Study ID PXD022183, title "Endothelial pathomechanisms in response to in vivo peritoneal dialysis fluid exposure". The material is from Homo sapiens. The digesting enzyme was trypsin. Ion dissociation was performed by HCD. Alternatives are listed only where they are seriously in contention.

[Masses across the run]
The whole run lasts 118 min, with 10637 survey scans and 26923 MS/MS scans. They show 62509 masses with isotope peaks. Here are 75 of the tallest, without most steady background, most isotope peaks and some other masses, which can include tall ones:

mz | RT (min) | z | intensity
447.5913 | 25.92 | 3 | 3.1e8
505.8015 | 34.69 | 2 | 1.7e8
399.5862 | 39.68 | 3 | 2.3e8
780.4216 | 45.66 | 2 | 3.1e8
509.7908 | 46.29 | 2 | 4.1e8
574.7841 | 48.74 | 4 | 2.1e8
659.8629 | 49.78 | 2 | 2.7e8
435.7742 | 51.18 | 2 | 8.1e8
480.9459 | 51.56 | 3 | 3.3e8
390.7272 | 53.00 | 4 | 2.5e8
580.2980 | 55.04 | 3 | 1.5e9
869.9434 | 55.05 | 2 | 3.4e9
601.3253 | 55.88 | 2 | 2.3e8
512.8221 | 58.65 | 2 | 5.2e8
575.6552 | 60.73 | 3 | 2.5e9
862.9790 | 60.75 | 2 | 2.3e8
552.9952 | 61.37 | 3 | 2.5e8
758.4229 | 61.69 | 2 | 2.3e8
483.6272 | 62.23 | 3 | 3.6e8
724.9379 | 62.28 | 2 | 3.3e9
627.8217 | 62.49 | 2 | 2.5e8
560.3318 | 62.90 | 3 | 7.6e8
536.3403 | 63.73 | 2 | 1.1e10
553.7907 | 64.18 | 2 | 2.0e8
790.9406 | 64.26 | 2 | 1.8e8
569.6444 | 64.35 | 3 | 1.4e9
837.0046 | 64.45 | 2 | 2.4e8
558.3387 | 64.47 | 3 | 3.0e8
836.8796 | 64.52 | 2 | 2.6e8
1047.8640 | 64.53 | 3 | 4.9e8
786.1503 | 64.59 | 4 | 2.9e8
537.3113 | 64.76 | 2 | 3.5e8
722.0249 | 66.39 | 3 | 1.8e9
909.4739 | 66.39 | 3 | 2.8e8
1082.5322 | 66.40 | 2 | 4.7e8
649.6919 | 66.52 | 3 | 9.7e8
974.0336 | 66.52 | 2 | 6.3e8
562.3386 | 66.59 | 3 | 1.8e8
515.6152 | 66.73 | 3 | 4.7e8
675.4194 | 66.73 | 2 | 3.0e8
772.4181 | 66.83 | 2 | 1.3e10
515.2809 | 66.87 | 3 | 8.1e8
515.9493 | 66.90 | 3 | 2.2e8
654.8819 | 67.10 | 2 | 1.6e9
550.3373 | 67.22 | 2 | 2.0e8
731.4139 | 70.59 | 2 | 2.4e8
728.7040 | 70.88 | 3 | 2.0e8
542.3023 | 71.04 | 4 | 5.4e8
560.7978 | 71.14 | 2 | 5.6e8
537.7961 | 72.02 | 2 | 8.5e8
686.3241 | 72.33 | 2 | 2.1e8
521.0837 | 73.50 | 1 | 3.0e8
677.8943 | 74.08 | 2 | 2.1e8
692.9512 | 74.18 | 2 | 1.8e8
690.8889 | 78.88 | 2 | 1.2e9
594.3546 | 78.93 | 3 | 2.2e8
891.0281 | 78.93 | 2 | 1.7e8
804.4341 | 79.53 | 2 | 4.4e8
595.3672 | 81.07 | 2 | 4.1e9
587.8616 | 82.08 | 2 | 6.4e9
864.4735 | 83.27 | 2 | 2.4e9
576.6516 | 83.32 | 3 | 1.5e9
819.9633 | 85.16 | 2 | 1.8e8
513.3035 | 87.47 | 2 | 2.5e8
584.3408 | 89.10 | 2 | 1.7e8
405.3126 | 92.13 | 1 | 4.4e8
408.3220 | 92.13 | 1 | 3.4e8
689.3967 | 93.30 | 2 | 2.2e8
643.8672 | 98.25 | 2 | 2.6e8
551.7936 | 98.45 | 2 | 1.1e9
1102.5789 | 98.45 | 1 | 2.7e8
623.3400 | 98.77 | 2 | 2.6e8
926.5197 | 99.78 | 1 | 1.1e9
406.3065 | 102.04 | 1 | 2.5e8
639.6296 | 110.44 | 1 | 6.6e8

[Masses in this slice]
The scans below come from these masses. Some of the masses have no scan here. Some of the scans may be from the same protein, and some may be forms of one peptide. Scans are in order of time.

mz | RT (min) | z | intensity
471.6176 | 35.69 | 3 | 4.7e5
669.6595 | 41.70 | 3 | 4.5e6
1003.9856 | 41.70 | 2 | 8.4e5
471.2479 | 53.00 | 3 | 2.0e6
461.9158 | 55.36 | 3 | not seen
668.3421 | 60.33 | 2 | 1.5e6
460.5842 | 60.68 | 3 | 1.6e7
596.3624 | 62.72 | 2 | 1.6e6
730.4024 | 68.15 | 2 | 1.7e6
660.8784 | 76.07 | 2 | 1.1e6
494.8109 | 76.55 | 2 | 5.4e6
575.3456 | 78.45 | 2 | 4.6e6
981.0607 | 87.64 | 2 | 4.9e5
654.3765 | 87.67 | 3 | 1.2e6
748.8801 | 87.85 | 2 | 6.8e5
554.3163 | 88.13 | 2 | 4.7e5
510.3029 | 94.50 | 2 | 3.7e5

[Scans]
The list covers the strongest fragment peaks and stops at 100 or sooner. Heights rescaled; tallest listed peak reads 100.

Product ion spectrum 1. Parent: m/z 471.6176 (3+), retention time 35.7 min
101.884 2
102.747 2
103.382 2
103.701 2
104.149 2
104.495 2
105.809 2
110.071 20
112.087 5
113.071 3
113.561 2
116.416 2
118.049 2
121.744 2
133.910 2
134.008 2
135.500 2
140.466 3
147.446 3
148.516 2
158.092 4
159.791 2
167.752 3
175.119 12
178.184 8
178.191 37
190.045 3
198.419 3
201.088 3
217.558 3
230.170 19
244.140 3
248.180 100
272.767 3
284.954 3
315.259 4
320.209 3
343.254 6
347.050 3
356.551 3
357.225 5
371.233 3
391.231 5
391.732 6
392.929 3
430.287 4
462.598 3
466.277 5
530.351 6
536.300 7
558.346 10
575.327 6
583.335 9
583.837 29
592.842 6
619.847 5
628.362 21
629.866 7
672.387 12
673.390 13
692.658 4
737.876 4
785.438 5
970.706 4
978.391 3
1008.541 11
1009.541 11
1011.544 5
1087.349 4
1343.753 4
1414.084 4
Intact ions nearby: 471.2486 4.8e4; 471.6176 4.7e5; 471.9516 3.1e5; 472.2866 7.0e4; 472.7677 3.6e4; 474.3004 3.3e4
Best hit: none found

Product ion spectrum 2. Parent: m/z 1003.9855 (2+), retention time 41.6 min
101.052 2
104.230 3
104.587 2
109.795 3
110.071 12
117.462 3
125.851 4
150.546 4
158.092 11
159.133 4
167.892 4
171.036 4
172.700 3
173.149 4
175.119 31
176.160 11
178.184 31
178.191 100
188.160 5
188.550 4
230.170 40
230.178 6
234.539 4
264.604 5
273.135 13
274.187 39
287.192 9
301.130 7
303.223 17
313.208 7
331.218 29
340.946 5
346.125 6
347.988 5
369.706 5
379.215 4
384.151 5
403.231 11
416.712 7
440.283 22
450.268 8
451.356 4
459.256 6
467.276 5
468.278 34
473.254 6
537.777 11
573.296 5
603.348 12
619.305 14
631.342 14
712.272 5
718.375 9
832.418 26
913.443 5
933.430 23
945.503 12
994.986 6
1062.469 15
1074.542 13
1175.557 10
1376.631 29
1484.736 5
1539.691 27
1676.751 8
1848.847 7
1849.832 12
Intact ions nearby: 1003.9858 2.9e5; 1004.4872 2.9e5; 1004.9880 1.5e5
Best hit: (+229.16)-THYSNIEANESEEVR (confidence 0.99)
Peak identities: 110.071 is Imm-H, 158.092 is y1-NH3, 175.119 is y1, 230.170 is cleaved tag, 273.135 is int. HY-CO, 274.187 is y2, 301.130 is int. HY, 303.223 is a1, 331.218 is b1, 346.125 is int. ESE, 403.231 is y3, 440.283 is a2, 450.268 is b2-H2O, 468.278 is b2, 537.777 is b7++, 573.296 is b8++, 603.348 is a3, 619.305 is y5, 631.342 is b3, 718.375 is b4, 832.418 is b5, 933.430 is y8, 945.503 is b6, 994.986 is p-H2O++, 1062.469 is y9, 1074.542 is b7, 1175.557 is y10, 1376.631 is y12, 1539.691 is y13, 1676.751 is y14

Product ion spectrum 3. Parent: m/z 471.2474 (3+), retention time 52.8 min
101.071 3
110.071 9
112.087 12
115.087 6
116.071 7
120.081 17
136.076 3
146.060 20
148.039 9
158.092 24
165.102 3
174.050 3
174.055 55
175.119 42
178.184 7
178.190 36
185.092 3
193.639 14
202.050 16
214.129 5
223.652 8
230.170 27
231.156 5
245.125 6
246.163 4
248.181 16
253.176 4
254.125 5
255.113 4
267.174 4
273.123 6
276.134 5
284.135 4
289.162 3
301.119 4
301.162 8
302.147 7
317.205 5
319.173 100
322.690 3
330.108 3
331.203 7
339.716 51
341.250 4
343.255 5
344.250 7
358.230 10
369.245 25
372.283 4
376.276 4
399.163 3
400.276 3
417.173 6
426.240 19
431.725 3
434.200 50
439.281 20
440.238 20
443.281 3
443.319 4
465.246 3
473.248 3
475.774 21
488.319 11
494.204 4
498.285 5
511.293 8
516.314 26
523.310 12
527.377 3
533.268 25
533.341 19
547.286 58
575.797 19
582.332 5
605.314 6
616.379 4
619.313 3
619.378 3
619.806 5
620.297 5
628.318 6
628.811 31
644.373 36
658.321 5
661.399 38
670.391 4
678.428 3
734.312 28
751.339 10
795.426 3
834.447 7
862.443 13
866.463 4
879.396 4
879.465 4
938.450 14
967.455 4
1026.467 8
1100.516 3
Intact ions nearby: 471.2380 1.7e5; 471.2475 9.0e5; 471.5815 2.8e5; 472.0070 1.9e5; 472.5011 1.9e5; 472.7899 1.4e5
Best hit: (+229.16)-RFQW(+31.99)VDGSR (confidence 0.90)
Peak identities: 101.071 is Imm-Q, 112.087 is Imm-R-NH3, 120.081 is Imm-F, 158.092 is y1-NH3, 175.119 is y1, 193.639 is b1++, 230.170 is cleaved tag, 245.125 is y2-NH3, 267.174 is b2++, 276.134 is int. FQ, 301.162 is y3-H2O, 302.147 is y3-NH3, 319.173 is y3, 322.690 is b3-NH3++, 331.203 is b3++, 417.173 is y4-NH3, 431.725 is b4-NH3++, 434.200 is y4, 440.238 is b4++, 465.246 is p-H2O+++, 494.204 is int. FQW(+31.99), 516.314 is b2-NH3, 533.268 is y5, 533.341 is b2, 547.286 is b6++, 575.797 is b7++, 619.313 is b8++, 644.373 is b3-NH3, 661.399 is b3, 734.312 is y6-NH3, 751.339 is y6, 862.443 is b4-NH3, 879.396 is y7, 879.465 is b4, 1026.467 is y8

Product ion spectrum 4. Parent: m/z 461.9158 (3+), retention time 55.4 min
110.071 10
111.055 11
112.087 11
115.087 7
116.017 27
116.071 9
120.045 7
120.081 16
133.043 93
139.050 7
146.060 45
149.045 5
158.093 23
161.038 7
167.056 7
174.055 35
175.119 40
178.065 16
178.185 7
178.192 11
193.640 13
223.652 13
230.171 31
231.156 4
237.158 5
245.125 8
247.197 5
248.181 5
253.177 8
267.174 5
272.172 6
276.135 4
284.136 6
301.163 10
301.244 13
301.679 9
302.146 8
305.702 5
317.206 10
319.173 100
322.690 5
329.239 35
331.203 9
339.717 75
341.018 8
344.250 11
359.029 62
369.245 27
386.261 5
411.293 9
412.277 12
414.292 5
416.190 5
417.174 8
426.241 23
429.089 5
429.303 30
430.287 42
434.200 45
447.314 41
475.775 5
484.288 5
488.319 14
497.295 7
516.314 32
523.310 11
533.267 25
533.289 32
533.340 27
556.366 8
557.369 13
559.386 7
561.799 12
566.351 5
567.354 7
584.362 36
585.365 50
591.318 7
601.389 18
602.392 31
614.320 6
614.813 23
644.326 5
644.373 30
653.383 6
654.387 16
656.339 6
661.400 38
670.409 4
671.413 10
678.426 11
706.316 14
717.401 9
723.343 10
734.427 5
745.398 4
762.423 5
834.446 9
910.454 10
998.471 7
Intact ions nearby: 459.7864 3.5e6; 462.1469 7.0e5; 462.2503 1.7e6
Compared with scan 3, the neutral mass is about 27.99 Da lighter. The peaks in common include scan 3's b2, b2++, b3, b3++, y1, y3, y4 and y5. Shifted by that mass, divided by the ion's charge: scan 3's b4++ to 426.241, b6++ to 533.289, b7++ to 561.799, y6 to 723.343, y8 to 998.471.
Best hit: (+229.16)-RFQW(+3.99)VDGSR (confidence 0.90)
Peak identities: 112.087 is Imm-R-NH3, 120.081 is Imm-F, 158.093 is y1-NH3, 175.119 is y1, 193.640 is b1++, 230.171 is cleaved tag, 245.125 is y2-NH3, 267.174 is b2++, 301.163 is y3-H2O, 302.146 is y3-NH3, 319.173 is y3, 322.690 is b3-NH3++, 331.203 is b3++, 416.190 is y4-H2O, 417.174 is y4-NH3, 426.241 is b4++, 434.200 is y4, 475.775 is b5++, 516.314 is b2-NH3, 533.267 is y5, 533.289 is b6++, 533.340 is b2, 561.799 is b7++, 644.373 is b3-NH3, 661.400 is b3, 706.316 is y6-NH3, 723.343 is y6, 834.446 is b4-NH3, 998.471 is y8

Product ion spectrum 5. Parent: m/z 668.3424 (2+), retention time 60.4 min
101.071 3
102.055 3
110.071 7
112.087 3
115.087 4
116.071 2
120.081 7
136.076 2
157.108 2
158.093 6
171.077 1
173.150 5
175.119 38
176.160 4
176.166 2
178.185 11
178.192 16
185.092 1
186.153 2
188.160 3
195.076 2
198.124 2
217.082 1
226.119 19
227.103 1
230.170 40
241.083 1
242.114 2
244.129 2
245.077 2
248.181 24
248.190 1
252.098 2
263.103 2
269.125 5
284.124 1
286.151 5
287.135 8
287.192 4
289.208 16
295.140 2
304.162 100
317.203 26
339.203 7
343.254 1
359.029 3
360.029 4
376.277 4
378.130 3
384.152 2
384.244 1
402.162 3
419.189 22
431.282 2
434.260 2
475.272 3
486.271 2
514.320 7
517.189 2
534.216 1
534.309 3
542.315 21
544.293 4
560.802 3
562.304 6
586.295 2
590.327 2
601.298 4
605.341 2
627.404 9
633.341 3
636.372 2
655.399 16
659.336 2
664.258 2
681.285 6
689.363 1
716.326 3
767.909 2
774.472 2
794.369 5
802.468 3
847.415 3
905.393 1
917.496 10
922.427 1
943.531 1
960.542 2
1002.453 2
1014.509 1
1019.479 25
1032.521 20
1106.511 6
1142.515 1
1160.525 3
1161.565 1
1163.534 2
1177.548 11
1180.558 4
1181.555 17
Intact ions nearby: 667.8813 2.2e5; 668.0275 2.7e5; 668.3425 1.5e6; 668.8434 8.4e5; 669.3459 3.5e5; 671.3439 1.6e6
Best hit: (+229.16)-SPQIFDDER (confidence 0.99)
Peak identities: 101.071 is Imm-Q, 102.055 is Imm-E, 112.087 is Imm-R-NH3, 120.081 is Imm-F, 157.108 is y1-H2O, 158.093 is y1-NH3, 175.119 is y1, 198.124 is int. PQ-CO, 217.082 is int. DE-CO, 226.119 is int. PQ, 230.170 is cleaved tag, 245.077 is int. DE, 263.103 is int. FD, 286.151 is y2-H2O, 287.135 is y2-NH3, 289.208 is a1, 304.162 is y2, 317.203 is b1, 339.203 is int. PQI, 378.130 is int. FDD, 402.162 is y3-NH3, 419.189 is y3, 486.271 is int. PQIF, 514.320 is a3, 517.189 is y4-NH3, 534.216 is y4, 542.315 is b3, 601.298 is int. PQIFD, 627.404 is a4, 655.399 is b4, 659.336 is p-H2O++, 664.258 is y5-NH3, 681.285 is y5, 716.326 is int. PQIFDD, 774.472 is a5, 794.369 is y6, 802.468 is b5, 905.393 is y7-NH3, 917.496 is b6, 922.427 is y7, 1002.453 is y8-NH3, 1014.509 is b7-H2O, 1019.479 is y8, 1032.521 is b7, 1161.565 is b8

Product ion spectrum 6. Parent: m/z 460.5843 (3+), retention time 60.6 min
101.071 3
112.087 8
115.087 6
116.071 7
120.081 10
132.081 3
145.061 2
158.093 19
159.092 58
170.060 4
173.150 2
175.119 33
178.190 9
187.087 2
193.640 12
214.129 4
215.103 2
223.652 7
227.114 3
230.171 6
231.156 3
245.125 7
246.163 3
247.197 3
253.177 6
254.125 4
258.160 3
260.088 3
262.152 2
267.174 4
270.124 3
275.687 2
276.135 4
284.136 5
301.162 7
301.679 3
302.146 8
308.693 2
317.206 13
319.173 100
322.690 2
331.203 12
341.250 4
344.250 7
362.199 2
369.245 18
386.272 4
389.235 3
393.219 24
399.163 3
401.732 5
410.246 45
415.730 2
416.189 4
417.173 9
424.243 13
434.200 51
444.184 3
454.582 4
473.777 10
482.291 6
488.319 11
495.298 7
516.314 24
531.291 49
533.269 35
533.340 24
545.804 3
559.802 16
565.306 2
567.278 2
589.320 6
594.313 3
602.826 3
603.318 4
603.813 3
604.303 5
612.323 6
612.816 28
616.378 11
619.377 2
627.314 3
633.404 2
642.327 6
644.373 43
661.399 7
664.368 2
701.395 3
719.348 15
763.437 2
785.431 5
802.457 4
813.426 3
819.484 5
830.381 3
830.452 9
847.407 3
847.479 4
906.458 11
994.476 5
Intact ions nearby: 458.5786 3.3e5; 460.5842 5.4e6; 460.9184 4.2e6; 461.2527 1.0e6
Compared with scan 4, this peptide measures about 3.99 Da lighter. Shared peaks include scan 4's b2, b2++, b3, b3++, y1, y3, y4 and y5. Shifted by that mass, divided by the ion's charge: scan 4's b4++ to 424.243, b5++ to 473.777, b6++ to 531.291, b7++ to 559.802, y6 to 719.348.
Best hit: (+229.16)-RFQWVDGSR (confidence 0.99)
Peak identities: 101.071 is Imm-Q, 112.087 is Imm-R-NH3, 120.081 is Imm-F, 145.061 is int. GS, 158.093 is y1-NH3, 159.092 is Imm-W, 175.119 is y1, 193.640 is b1++, 215.103 is int. VD, 230.171 is cleaved tag, 245.125 is y2-NH3, 260.088 is int. DGS, 262.152 is y2, 267.174 is b2++, 276.135 is int. FQ, 301.162 is y3-H2O, 302.146 is y3-NH3, 319.173 is y3, 322.690 is b3-NH3++, 331.203 is b3++, 386.272 is b1, 415.730 is b4-NH3++, 416.189 is y4-H2O, 417.173 is y4-NH3, 424.243 is b4++, 434.200 is y4, 454.582 is p-H2O+++, 473.777 is b5++, 516.314 is b2-NH3, 531.291 is b6++, 533.269 is y5, 533.340 is b2, 559.802 is b7++, 594.313 is b8-H2O++, 603.318 is b8++, 633.404 is a3, 644.373 is b3-NH3, 661.399 is b3, 719.348 is y6, 819.484 is a4, 830.381 is y7-NH3, 830.452 is b4-NH3, 847.407 is y7, 847.479 is b4, 994.476 is y8

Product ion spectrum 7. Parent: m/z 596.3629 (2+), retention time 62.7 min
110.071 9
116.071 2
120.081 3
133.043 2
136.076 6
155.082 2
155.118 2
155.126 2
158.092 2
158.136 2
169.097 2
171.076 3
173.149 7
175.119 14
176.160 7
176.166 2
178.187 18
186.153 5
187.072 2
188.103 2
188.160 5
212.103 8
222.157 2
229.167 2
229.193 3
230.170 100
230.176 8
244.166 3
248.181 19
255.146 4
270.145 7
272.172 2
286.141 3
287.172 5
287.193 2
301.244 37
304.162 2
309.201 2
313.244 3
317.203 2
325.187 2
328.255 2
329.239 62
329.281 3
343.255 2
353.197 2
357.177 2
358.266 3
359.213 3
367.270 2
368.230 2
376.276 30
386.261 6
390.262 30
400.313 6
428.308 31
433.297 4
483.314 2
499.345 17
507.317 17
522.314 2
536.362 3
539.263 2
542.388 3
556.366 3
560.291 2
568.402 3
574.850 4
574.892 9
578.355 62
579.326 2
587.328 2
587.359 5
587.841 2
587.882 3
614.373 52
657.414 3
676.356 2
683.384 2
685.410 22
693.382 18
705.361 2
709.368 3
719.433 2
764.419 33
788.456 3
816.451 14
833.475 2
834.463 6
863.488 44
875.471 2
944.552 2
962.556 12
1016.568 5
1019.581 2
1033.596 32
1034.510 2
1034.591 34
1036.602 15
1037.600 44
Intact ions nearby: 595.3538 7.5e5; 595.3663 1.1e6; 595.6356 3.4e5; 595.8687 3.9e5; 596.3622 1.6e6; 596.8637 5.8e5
Best hit: (+229.16)-VVADAMK(+229.16) (confidence 0.99)
Peak identities: 187.072 is int. AD, 230.170 is cleaved tag, 286.141 is int. VAD, 301.244 is a1, 329.239 is b1, 357.177 is int. VADA, 358.266 is y1-H2O, 376.276 is y1, 400.313 is a2, 428.308 is b2, 499.345 is b3, 507.317 is y2, 578.355 is y3, 587.359 is p-H2O++, 614.373 is b4, 657.414 is a5, 676.356 is y4-NH3, 685.410 is b5, 693.382 is y4, 764.419 is y5, 788.456 is a6, 816.451 is b6, 863.488 is y6

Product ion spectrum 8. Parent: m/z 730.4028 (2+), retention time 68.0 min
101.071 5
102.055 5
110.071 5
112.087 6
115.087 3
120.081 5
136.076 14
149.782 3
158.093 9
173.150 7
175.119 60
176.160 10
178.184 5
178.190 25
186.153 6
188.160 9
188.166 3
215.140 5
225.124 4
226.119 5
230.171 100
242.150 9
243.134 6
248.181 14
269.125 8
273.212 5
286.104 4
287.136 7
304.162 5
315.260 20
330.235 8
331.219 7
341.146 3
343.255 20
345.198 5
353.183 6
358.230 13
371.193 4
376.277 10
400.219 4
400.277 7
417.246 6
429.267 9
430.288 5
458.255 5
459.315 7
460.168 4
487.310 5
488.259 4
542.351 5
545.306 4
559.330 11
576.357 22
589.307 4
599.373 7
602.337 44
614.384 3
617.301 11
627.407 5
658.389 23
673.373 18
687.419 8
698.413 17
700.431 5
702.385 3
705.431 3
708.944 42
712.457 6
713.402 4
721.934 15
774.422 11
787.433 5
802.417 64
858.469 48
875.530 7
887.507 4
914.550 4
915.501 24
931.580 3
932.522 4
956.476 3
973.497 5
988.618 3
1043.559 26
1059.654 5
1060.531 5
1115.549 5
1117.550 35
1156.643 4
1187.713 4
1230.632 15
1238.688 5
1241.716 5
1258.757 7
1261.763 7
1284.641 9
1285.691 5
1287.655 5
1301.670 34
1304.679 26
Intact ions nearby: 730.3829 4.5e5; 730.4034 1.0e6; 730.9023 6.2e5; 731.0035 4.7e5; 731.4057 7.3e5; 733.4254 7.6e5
Best hit: (+229.16)-LGSDAELQIER (confidence 0.99)
Peak identities: 101.071 is Imm-Q, 102.055 is Imm-E, 112.087 is Imm-R-NH3, 158.093 is y1-NH3, 175.119 is y1, 215.140 is int. EL-CO, 225.124 is int. EL-H2O, 230.171 is cleaved tag, 242.150 is int. LQ, 243.134 is int. EL, 287.136 is y2-NH3, 304.162 is y2, 315.260 is a1, 343.255 is b1, 353.183 is int. ELQ-H2O, 371.193 is int. ELQ, 400.219 is y3-NH3, 400.277 is b2, 417.246 is y3, 459.315 is a3, 487.310 is b3, 545.306 is y4, 602.337 is b4, 658.389 is y5, 673.373 is b5, 774.422 is a6, 787.433 is y6, 802.417 is b6, 858.469 is y7, 887.507 is a7, 915.501 is b7, 956.476 is y8-NH3, 973.497 is y8, 1043.559 is b8, 1060.531 is y9, 1117.550 is y10, 1156.643 is b9, 1285.691 is b10

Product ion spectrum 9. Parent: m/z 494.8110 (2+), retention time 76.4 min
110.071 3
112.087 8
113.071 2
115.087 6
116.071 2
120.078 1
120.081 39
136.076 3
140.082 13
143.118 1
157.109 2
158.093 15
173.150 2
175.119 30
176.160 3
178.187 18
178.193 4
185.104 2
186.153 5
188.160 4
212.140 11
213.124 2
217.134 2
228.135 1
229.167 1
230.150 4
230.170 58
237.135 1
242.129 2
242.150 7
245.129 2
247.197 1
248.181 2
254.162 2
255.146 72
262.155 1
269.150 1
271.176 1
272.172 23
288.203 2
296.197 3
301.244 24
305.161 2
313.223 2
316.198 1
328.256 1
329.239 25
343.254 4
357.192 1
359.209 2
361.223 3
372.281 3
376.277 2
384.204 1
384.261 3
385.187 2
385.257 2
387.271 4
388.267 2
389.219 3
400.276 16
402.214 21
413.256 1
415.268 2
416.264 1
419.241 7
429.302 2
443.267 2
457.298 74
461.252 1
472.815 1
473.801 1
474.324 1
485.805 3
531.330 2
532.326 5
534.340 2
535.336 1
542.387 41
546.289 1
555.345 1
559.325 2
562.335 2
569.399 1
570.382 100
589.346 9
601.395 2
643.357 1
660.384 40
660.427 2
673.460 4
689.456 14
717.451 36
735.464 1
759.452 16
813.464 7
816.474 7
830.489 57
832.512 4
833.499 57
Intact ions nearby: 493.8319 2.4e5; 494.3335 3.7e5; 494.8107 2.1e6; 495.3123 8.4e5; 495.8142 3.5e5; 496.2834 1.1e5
Best hit: (+229.16)-VAGIFPR (confidence 0.98)
Peak identities: 112.087 is Imm-R-NH3, 120.081 is Imm-F, 157.109 is y1-H2O, 158.093 is y1-NH3, 175.119 is y1, 217.134 is int. FP-CO, 230.170 is cleaved tag, 242.150 is int. AGI, 245.129 is int. FP, 254.162 is y2-H2O, 255.146 is y2-NH3, 272.172 is y2, 301.244 is a1, 329.239 is b1, 372.281 is a2, 389.219 is int. AGIF, 400.276 is b2, 402.214 is y3-NH3, 419.241 is y3, 429.302 is a3, 457.298 is b3, 485.805 is p-H2O++, 532.326 is y4, 542.387 is a4, 570.382 is b4, 589.346 is y5, 643.357 is y6-NH3, 660.384 is y6, 689.456 is a5, 717.451 is b5

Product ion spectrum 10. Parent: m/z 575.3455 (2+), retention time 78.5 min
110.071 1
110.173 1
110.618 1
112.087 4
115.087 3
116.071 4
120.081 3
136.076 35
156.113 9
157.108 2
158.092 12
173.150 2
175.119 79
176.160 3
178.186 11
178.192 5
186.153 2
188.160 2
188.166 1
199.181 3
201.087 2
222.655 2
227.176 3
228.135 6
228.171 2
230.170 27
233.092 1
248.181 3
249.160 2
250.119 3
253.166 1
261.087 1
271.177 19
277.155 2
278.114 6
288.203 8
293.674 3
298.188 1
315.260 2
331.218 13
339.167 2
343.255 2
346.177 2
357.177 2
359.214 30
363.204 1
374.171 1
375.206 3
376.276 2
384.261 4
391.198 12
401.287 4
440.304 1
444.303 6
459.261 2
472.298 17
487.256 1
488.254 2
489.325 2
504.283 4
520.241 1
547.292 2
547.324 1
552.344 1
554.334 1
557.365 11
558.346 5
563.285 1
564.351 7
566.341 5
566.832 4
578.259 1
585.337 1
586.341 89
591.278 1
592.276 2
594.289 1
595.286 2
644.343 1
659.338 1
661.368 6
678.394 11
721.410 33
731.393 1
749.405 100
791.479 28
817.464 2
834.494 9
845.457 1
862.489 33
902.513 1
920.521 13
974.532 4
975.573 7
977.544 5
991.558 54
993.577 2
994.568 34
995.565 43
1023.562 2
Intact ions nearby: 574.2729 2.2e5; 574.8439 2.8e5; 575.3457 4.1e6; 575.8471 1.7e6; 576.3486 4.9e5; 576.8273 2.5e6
Best hit: (+229.16)-EINYILR (confidence 0.98)
Peak identities: 112.087 is Imm-R-NH3, 136.076 is Imm-Y, 157.108 is y1-H2O, 158.092 is y1-NH3, 175.119 is y1, 199.181 is int. IL-CO, 227.176 is int. IL, 228.135 is int. IN, 230.170 is cleaved tag, 249.160 is int. YI-CO, 250.119 is int. NY-CO, 271.177 is y2-NH3, 277.155 is int. YI, 278.114 is int. NY, 288.203 is y2, 331.218 is a1, 359.214 is b1, 384.261 is y3-NH3, 391.198 is int. INY, 401.287 is y3, 444.303 is a2, 472.298 is b2, 504.283 is int. INYI, 547.324 is y4-NH3, 558.346 is a3, 564.351 is y4, 566.341 is p-H2O++, 566.832 is p-NH3++, 586.341 is b3, 661.368 is y5-NH3, 678.394 is y5, 721.410 is a4, 731.393 is b4-H2O, 749.405 is b4, 791.479 is y6, 834.494 is a5, 845.457 is b5-NH3, 862.489 is b5, 975.573 is b6

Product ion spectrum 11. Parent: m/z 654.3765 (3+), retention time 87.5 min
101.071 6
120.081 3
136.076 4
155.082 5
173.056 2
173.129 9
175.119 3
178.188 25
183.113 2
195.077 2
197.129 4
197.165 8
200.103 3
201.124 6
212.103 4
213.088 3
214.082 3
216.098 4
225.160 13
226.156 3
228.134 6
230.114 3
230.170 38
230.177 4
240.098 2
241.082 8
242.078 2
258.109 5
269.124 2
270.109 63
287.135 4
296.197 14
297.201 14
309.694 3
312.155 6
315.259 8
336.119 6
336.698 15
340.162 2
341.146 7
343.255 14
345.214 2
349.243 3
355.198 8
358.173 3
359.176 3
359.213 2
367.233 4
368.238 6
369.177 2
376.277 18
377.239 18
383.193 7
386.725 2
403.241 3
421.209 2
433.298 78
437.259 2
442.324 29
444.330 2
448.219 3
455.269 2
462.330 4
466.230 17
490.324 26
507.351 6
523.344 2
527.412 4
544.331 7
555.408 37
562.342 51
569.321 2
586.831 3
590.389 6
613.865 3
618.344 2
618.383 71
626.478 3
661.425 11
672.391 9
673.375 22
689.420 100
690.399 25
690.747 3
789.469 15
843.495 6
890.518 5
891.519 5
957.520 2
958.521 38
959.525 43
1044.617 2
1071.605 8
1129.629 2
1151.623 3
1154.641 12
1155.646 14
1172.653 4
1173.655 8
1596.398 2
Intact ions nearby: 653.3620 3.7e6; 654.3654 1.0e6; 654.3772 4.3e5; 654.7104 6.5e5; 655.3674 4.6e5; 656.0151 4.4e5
Best hit: (+229.16)-FLQAPGDLTVQEGK(+229.16) (confidence 0.99)
Peak identities: 101.071 is Imm-Q, 120.081 is Imm-F, 155.082 is int. PG, 173.056 is int. GD, 173.129 is int. TV-CO, 183.113 is int. TV-H2O, 200.103 is int. QA, 201.124 is int. TV, 228.134 is int. VQ, 230.114 is int. QE-CO, 230.170 is cleaved tag, 240.098 is int. QE-H2O, 258.109 is int. QE, 270.109 is int. PGD, 336.698 is y4-H2O++, 341.146 is int. APGD, 349.243 is a1, 376.277 is y1, 377.239 is b1, 383.193 is int. PGDL, 386.725 is y5-NH3++, 433.298 is y2, 462.330 is a2, 490.324 is b2, 544.331 is y3-H2O, 562.342 is y3, 590.389 is a3, 618.383 is b3, 661.425 is a4, 672.391 is b4-NH3, 673.375 is y4-NH3, 689.420 is b4, 690.399 is y4, 789.469 is y5, 843.495 is b6, 890.518 is y6, 891.519 is y6 isotope, 958.521 is b7, 959.525 is b7 isotope, 1071.605 is b8, 1154.641 is b9-H2O, 1155.646 is b9-H2O isotope, 1172.653 is b9

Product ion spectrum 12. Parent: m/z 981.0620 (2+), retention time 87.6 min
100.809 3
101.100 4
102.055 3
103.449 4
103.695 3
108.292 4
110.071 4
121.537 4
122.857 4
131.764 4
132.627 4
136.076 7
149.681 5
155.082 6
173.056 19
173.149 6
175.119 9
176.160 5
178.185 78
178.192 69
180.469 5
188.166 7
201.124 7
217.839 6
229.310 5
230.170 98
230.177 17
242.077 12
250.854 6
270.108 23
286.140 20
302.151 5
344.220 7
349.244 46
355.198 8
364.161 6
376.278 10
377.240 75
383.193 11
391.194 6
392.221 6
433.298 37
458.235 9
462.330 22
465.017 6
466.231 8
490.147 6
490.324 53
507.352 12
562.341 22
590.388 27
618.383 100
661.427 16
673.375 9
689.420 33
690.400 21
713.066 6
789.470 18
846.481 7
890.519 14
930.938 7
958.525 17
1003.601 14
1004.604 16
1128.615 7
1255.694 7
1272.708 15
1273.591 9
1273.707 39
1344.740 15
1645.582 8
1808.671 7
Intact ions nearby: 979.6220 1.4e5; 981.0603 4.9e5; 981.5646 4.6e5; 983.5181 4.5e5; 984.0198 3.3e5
Same neutral mass as scan 11, in a different charge state and at about the same time. Recurring here: that scan's b4, b7, y1, y2, y3, y4, y5 and y6.
Best hit: (+229.16)-FLQAPGDLTVQEGK(+229.16) (confidence 0.99)
Peak identities: 102.055 is Imm-E, 155.082 is int. PG, 173.056 is int. GD, 201.124 is int. TV, 230.170 is cleaved tag, 270.108 is int. PGD, 286.140 is int. GDL, 349.244 is a1, 376.278 is y1, 377.240 is b1, 383.193 is int. PGDL, 433.298 is y2, 462.330 is a2, 490.324 is b2, 562.341 is y3, 590.388 is a3, 618.383 is b3, 661.427 is a4, 673.375 is y4-NH3, 689.420 is b4, 690.400 is y4, 789.470 is y5, 890.519 is y6, 958.525 is b7, 1003.601 is y7, 1004.604 is y7 isotope, 1272.708 is y10

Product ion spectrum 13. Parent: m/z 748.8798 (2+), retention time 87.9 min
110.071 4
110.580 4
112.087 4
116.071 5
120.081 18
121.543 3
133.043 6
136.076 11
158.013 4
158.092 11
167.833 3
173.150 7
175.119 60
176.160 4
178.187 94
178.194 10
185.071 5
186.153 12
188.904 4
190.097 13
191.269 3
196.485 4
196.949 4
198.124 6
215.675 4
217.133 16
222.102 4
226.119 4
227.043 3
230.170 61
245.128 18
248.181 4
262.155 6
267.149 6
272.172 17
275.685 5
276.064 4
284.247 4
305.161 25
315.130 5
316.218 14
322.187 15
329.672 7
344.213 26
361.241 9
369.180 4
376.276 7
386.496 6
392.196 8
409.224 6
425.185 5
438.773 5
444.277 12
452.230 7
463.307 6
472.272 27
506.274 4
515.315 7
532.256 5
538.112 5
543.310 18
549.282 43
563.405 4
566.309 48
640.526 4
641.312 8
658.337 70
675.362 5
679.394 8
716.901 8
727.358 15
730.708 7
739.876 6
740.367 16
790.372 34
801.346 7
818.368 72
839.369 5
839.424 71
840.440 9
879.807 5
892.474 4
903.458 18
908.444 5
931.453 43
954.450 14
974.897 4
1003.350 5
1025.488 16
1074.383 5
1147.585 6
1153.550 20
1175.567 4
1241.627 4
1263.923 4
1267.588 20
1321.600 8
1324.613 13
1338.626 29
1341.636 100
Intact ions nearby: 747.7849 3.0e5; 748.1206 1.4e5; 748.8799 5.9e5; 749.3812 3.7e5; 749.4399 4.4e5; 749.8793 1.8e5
Best hit: (+229.16)-NQADC(+57.02)IPFFR (confidence 0.99)
Peak identities: 112.087 is Imm-R-NH3, 120.081 is Imm-F, 133.043 is Imm-C(cam), 158.092 is y1-NH3, 175.119 is y1, 217.133 is int. PF-CO, 230.170 is cleaved tag, 245.128 is int. PF, 276.064 is int. DC(+57.02), 305.161 is y2-NH3, 315.130 is int. QAD, 316.218 is a1, 322.187 is y2, 344.213 is b1, 392.196 is int. PFF, 444.277 is a2, 452.230 is y3-NH3, 472.272 is b2, 515.315 is a3, 543.310 is b3, 549.282 is y4-NH3, 566.309 is y4, 641.312 is b4-NH3, 658.337 is b4, 679.394 is y5, 739.876 is p-H2O++, 740.367 is p-NH3++, 790.372 is a5, 801.346 is b5-NH3, 818.368 is b5, 839.424 is y6, 903.458 is a6, 931.453 is b6, 954.450 is y7, 1025.488 is y8, 1147.585 is a8, 1153.550 is y9, 1175.567 is b8

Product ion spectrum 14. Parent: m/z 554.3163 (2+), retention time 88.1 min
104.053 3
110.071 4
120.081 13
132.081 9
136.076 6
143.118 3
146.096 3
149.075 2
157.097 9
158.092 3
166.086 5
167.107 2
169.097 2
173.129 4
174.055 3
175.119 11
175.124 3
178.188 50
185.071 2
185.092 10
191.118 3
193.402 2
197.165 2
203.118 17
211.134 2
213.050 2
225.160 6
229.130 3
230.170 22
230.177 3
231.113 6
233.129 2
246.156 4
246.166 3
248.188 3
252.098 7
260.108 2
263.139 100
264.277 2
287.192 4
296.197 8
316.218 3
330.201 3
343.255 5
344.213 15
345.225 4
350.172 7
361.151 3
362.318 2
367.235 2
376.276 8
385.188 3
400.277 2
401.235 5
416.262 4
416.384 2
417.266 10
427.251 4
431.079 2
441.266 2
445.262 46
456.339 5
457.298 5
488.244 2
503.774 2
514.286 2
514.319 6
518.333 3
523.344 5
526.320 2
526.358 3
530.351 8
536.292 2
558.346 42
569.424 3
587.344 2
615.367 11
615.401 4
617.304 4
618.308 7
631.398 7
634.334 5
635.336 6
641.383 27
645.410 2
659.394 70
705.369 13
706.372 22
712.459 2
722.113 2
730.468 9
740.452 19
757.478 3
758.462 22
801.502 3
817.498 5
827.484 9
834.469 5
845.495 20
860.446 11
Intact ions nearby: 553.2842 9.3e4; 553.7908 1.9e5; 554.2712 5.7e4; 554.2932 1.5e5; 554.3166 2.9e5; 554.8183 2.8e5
Best hit: (+229.16)-NTITVSPF (confidence 0.99)
Peak identities: 120.081 is Imm-F, 157.097 is int. SP-CO, 166.086 is y1, 185.092 is int. SP, 230.170 is cleaved tag, 263.139 is y2, 316.218 is a1, 344.213 is b1, 350.172 is y3, 417.266 is a2, 427.251 is b2-H2O, 445.262 is b2, 530.351 is a3, 558.346 is b3, 631.398 is a4, 641.383 is b4-H2O, 659.394 is b4, 730.468 is a5, 740.452 is b5-H2O, 758.462 is b5, 817.498 is a6, 827.484 is b6-H2O, 845.495 is b6

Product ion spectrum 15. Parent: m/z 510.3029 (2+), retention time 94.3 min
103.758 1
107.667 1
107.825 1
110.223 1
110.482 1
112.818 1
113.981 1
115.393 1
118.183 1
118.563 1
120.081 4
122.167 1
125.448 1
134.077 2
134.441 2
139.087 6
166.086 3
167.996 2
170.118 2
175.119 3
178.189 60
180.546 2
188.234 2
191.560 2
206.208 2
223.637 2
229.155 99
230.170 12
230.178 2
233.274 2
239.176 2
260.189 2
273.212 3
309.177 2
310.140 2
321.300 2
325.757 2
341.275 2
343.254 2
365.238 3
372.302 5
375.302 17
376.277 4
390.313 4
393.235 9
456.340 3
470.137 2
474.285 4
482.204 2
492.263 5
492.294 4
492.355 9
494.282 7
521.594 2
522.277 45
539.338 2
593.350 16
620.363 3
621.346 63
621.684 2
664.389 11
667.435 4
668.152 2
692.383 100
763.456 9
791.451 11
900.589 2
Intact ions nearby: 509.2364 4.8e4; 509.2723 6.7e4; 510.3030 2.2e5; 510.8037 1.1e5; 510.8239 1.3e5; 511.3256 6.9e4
Best hit: (+229.16)-YEVAVPL (confidence 0.75); or something unlisted (confidence 0.25)
Peak identities: 229.155 is y2, 230.170 is cleaved tag, 365.238 is a1, 393.235 is b1, 494.282 is a2, 522.277 is b2, 593.350 is a3, 621.346 is b3, 664.389 is a4, 692.383 is b4, 763.456 is a5, 791.451 is b5

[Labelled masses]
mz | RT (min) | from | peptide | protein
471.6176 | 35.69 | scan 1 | unknown | -
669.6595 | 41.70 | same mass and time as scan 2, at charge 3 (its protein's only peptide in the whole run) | (+229.16)-THYSNIEANESEEVR | CAPNS1 (rests on one peptide)
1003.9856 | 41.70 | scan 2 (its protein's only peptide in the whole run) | (+229.16)-THYSNIEANESEEVR | CAPNS1 (rests on one peptide)
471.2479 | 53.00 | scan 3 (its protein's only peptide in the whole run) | (+229.16)-RFQW(+31.99)VDGSR | PRG2 (rests on one peptide)
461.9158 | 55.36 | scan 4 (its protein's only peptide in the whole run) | (+229.16)-RFQW(+3.99)VDGSR | PRG2 (rests on one peptide)
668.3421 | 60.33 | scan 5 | (+229.16)-SPQIFDDER | MYO1D
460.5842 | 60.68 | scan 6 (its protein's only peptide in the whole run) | (+229.16)-RFQWVDGSR | PRG2 (rests on one peptide)
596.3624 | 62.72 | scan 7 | (+229.16)-VVADAMK(+229.16) | MYO1D
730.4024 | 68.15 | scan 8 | (+229.16)-LGSDAELQIER | FKBP9
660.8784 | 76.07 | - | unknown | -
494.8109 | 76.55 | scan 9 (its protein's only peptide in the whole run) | (+229.16)-VAGIFPR | CLPTM1 (rests on one peptide)
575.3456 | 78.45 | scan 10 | (+229.16)-EINYILR | HUWE1
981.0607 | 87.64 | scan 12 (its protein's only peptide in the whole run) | (+229.16)-FLQAPGDLTVQEGK(+229.16) | PALLD (rests on one peptide)
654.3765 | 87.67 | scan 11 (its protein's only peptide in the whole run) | (+229.16)-FLQAPGDLTVQEGK(+229.16) | PALLD (rests on one peptide)
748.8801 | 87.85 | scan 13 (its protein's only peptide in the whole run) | (+229.16)-NQADC(+57.02)IPFFR | MPO (rests on one peptide)
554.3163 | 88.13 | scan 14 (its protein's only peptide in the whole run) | (+229.16)-NTITVSPF | PNPLA2 (rests on one peptide)
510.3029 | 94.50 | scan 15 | (+229.16)-YEVAVPL (uncertain) | KLC1 (or a close relative), if the peptide is right

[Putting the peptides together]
- Scans 5 and 7: 2 peptides of Unconventional myosin-Id (MYO1D, O94832). These scans cover residues 249-255 and 597-605 of its 1006 residues.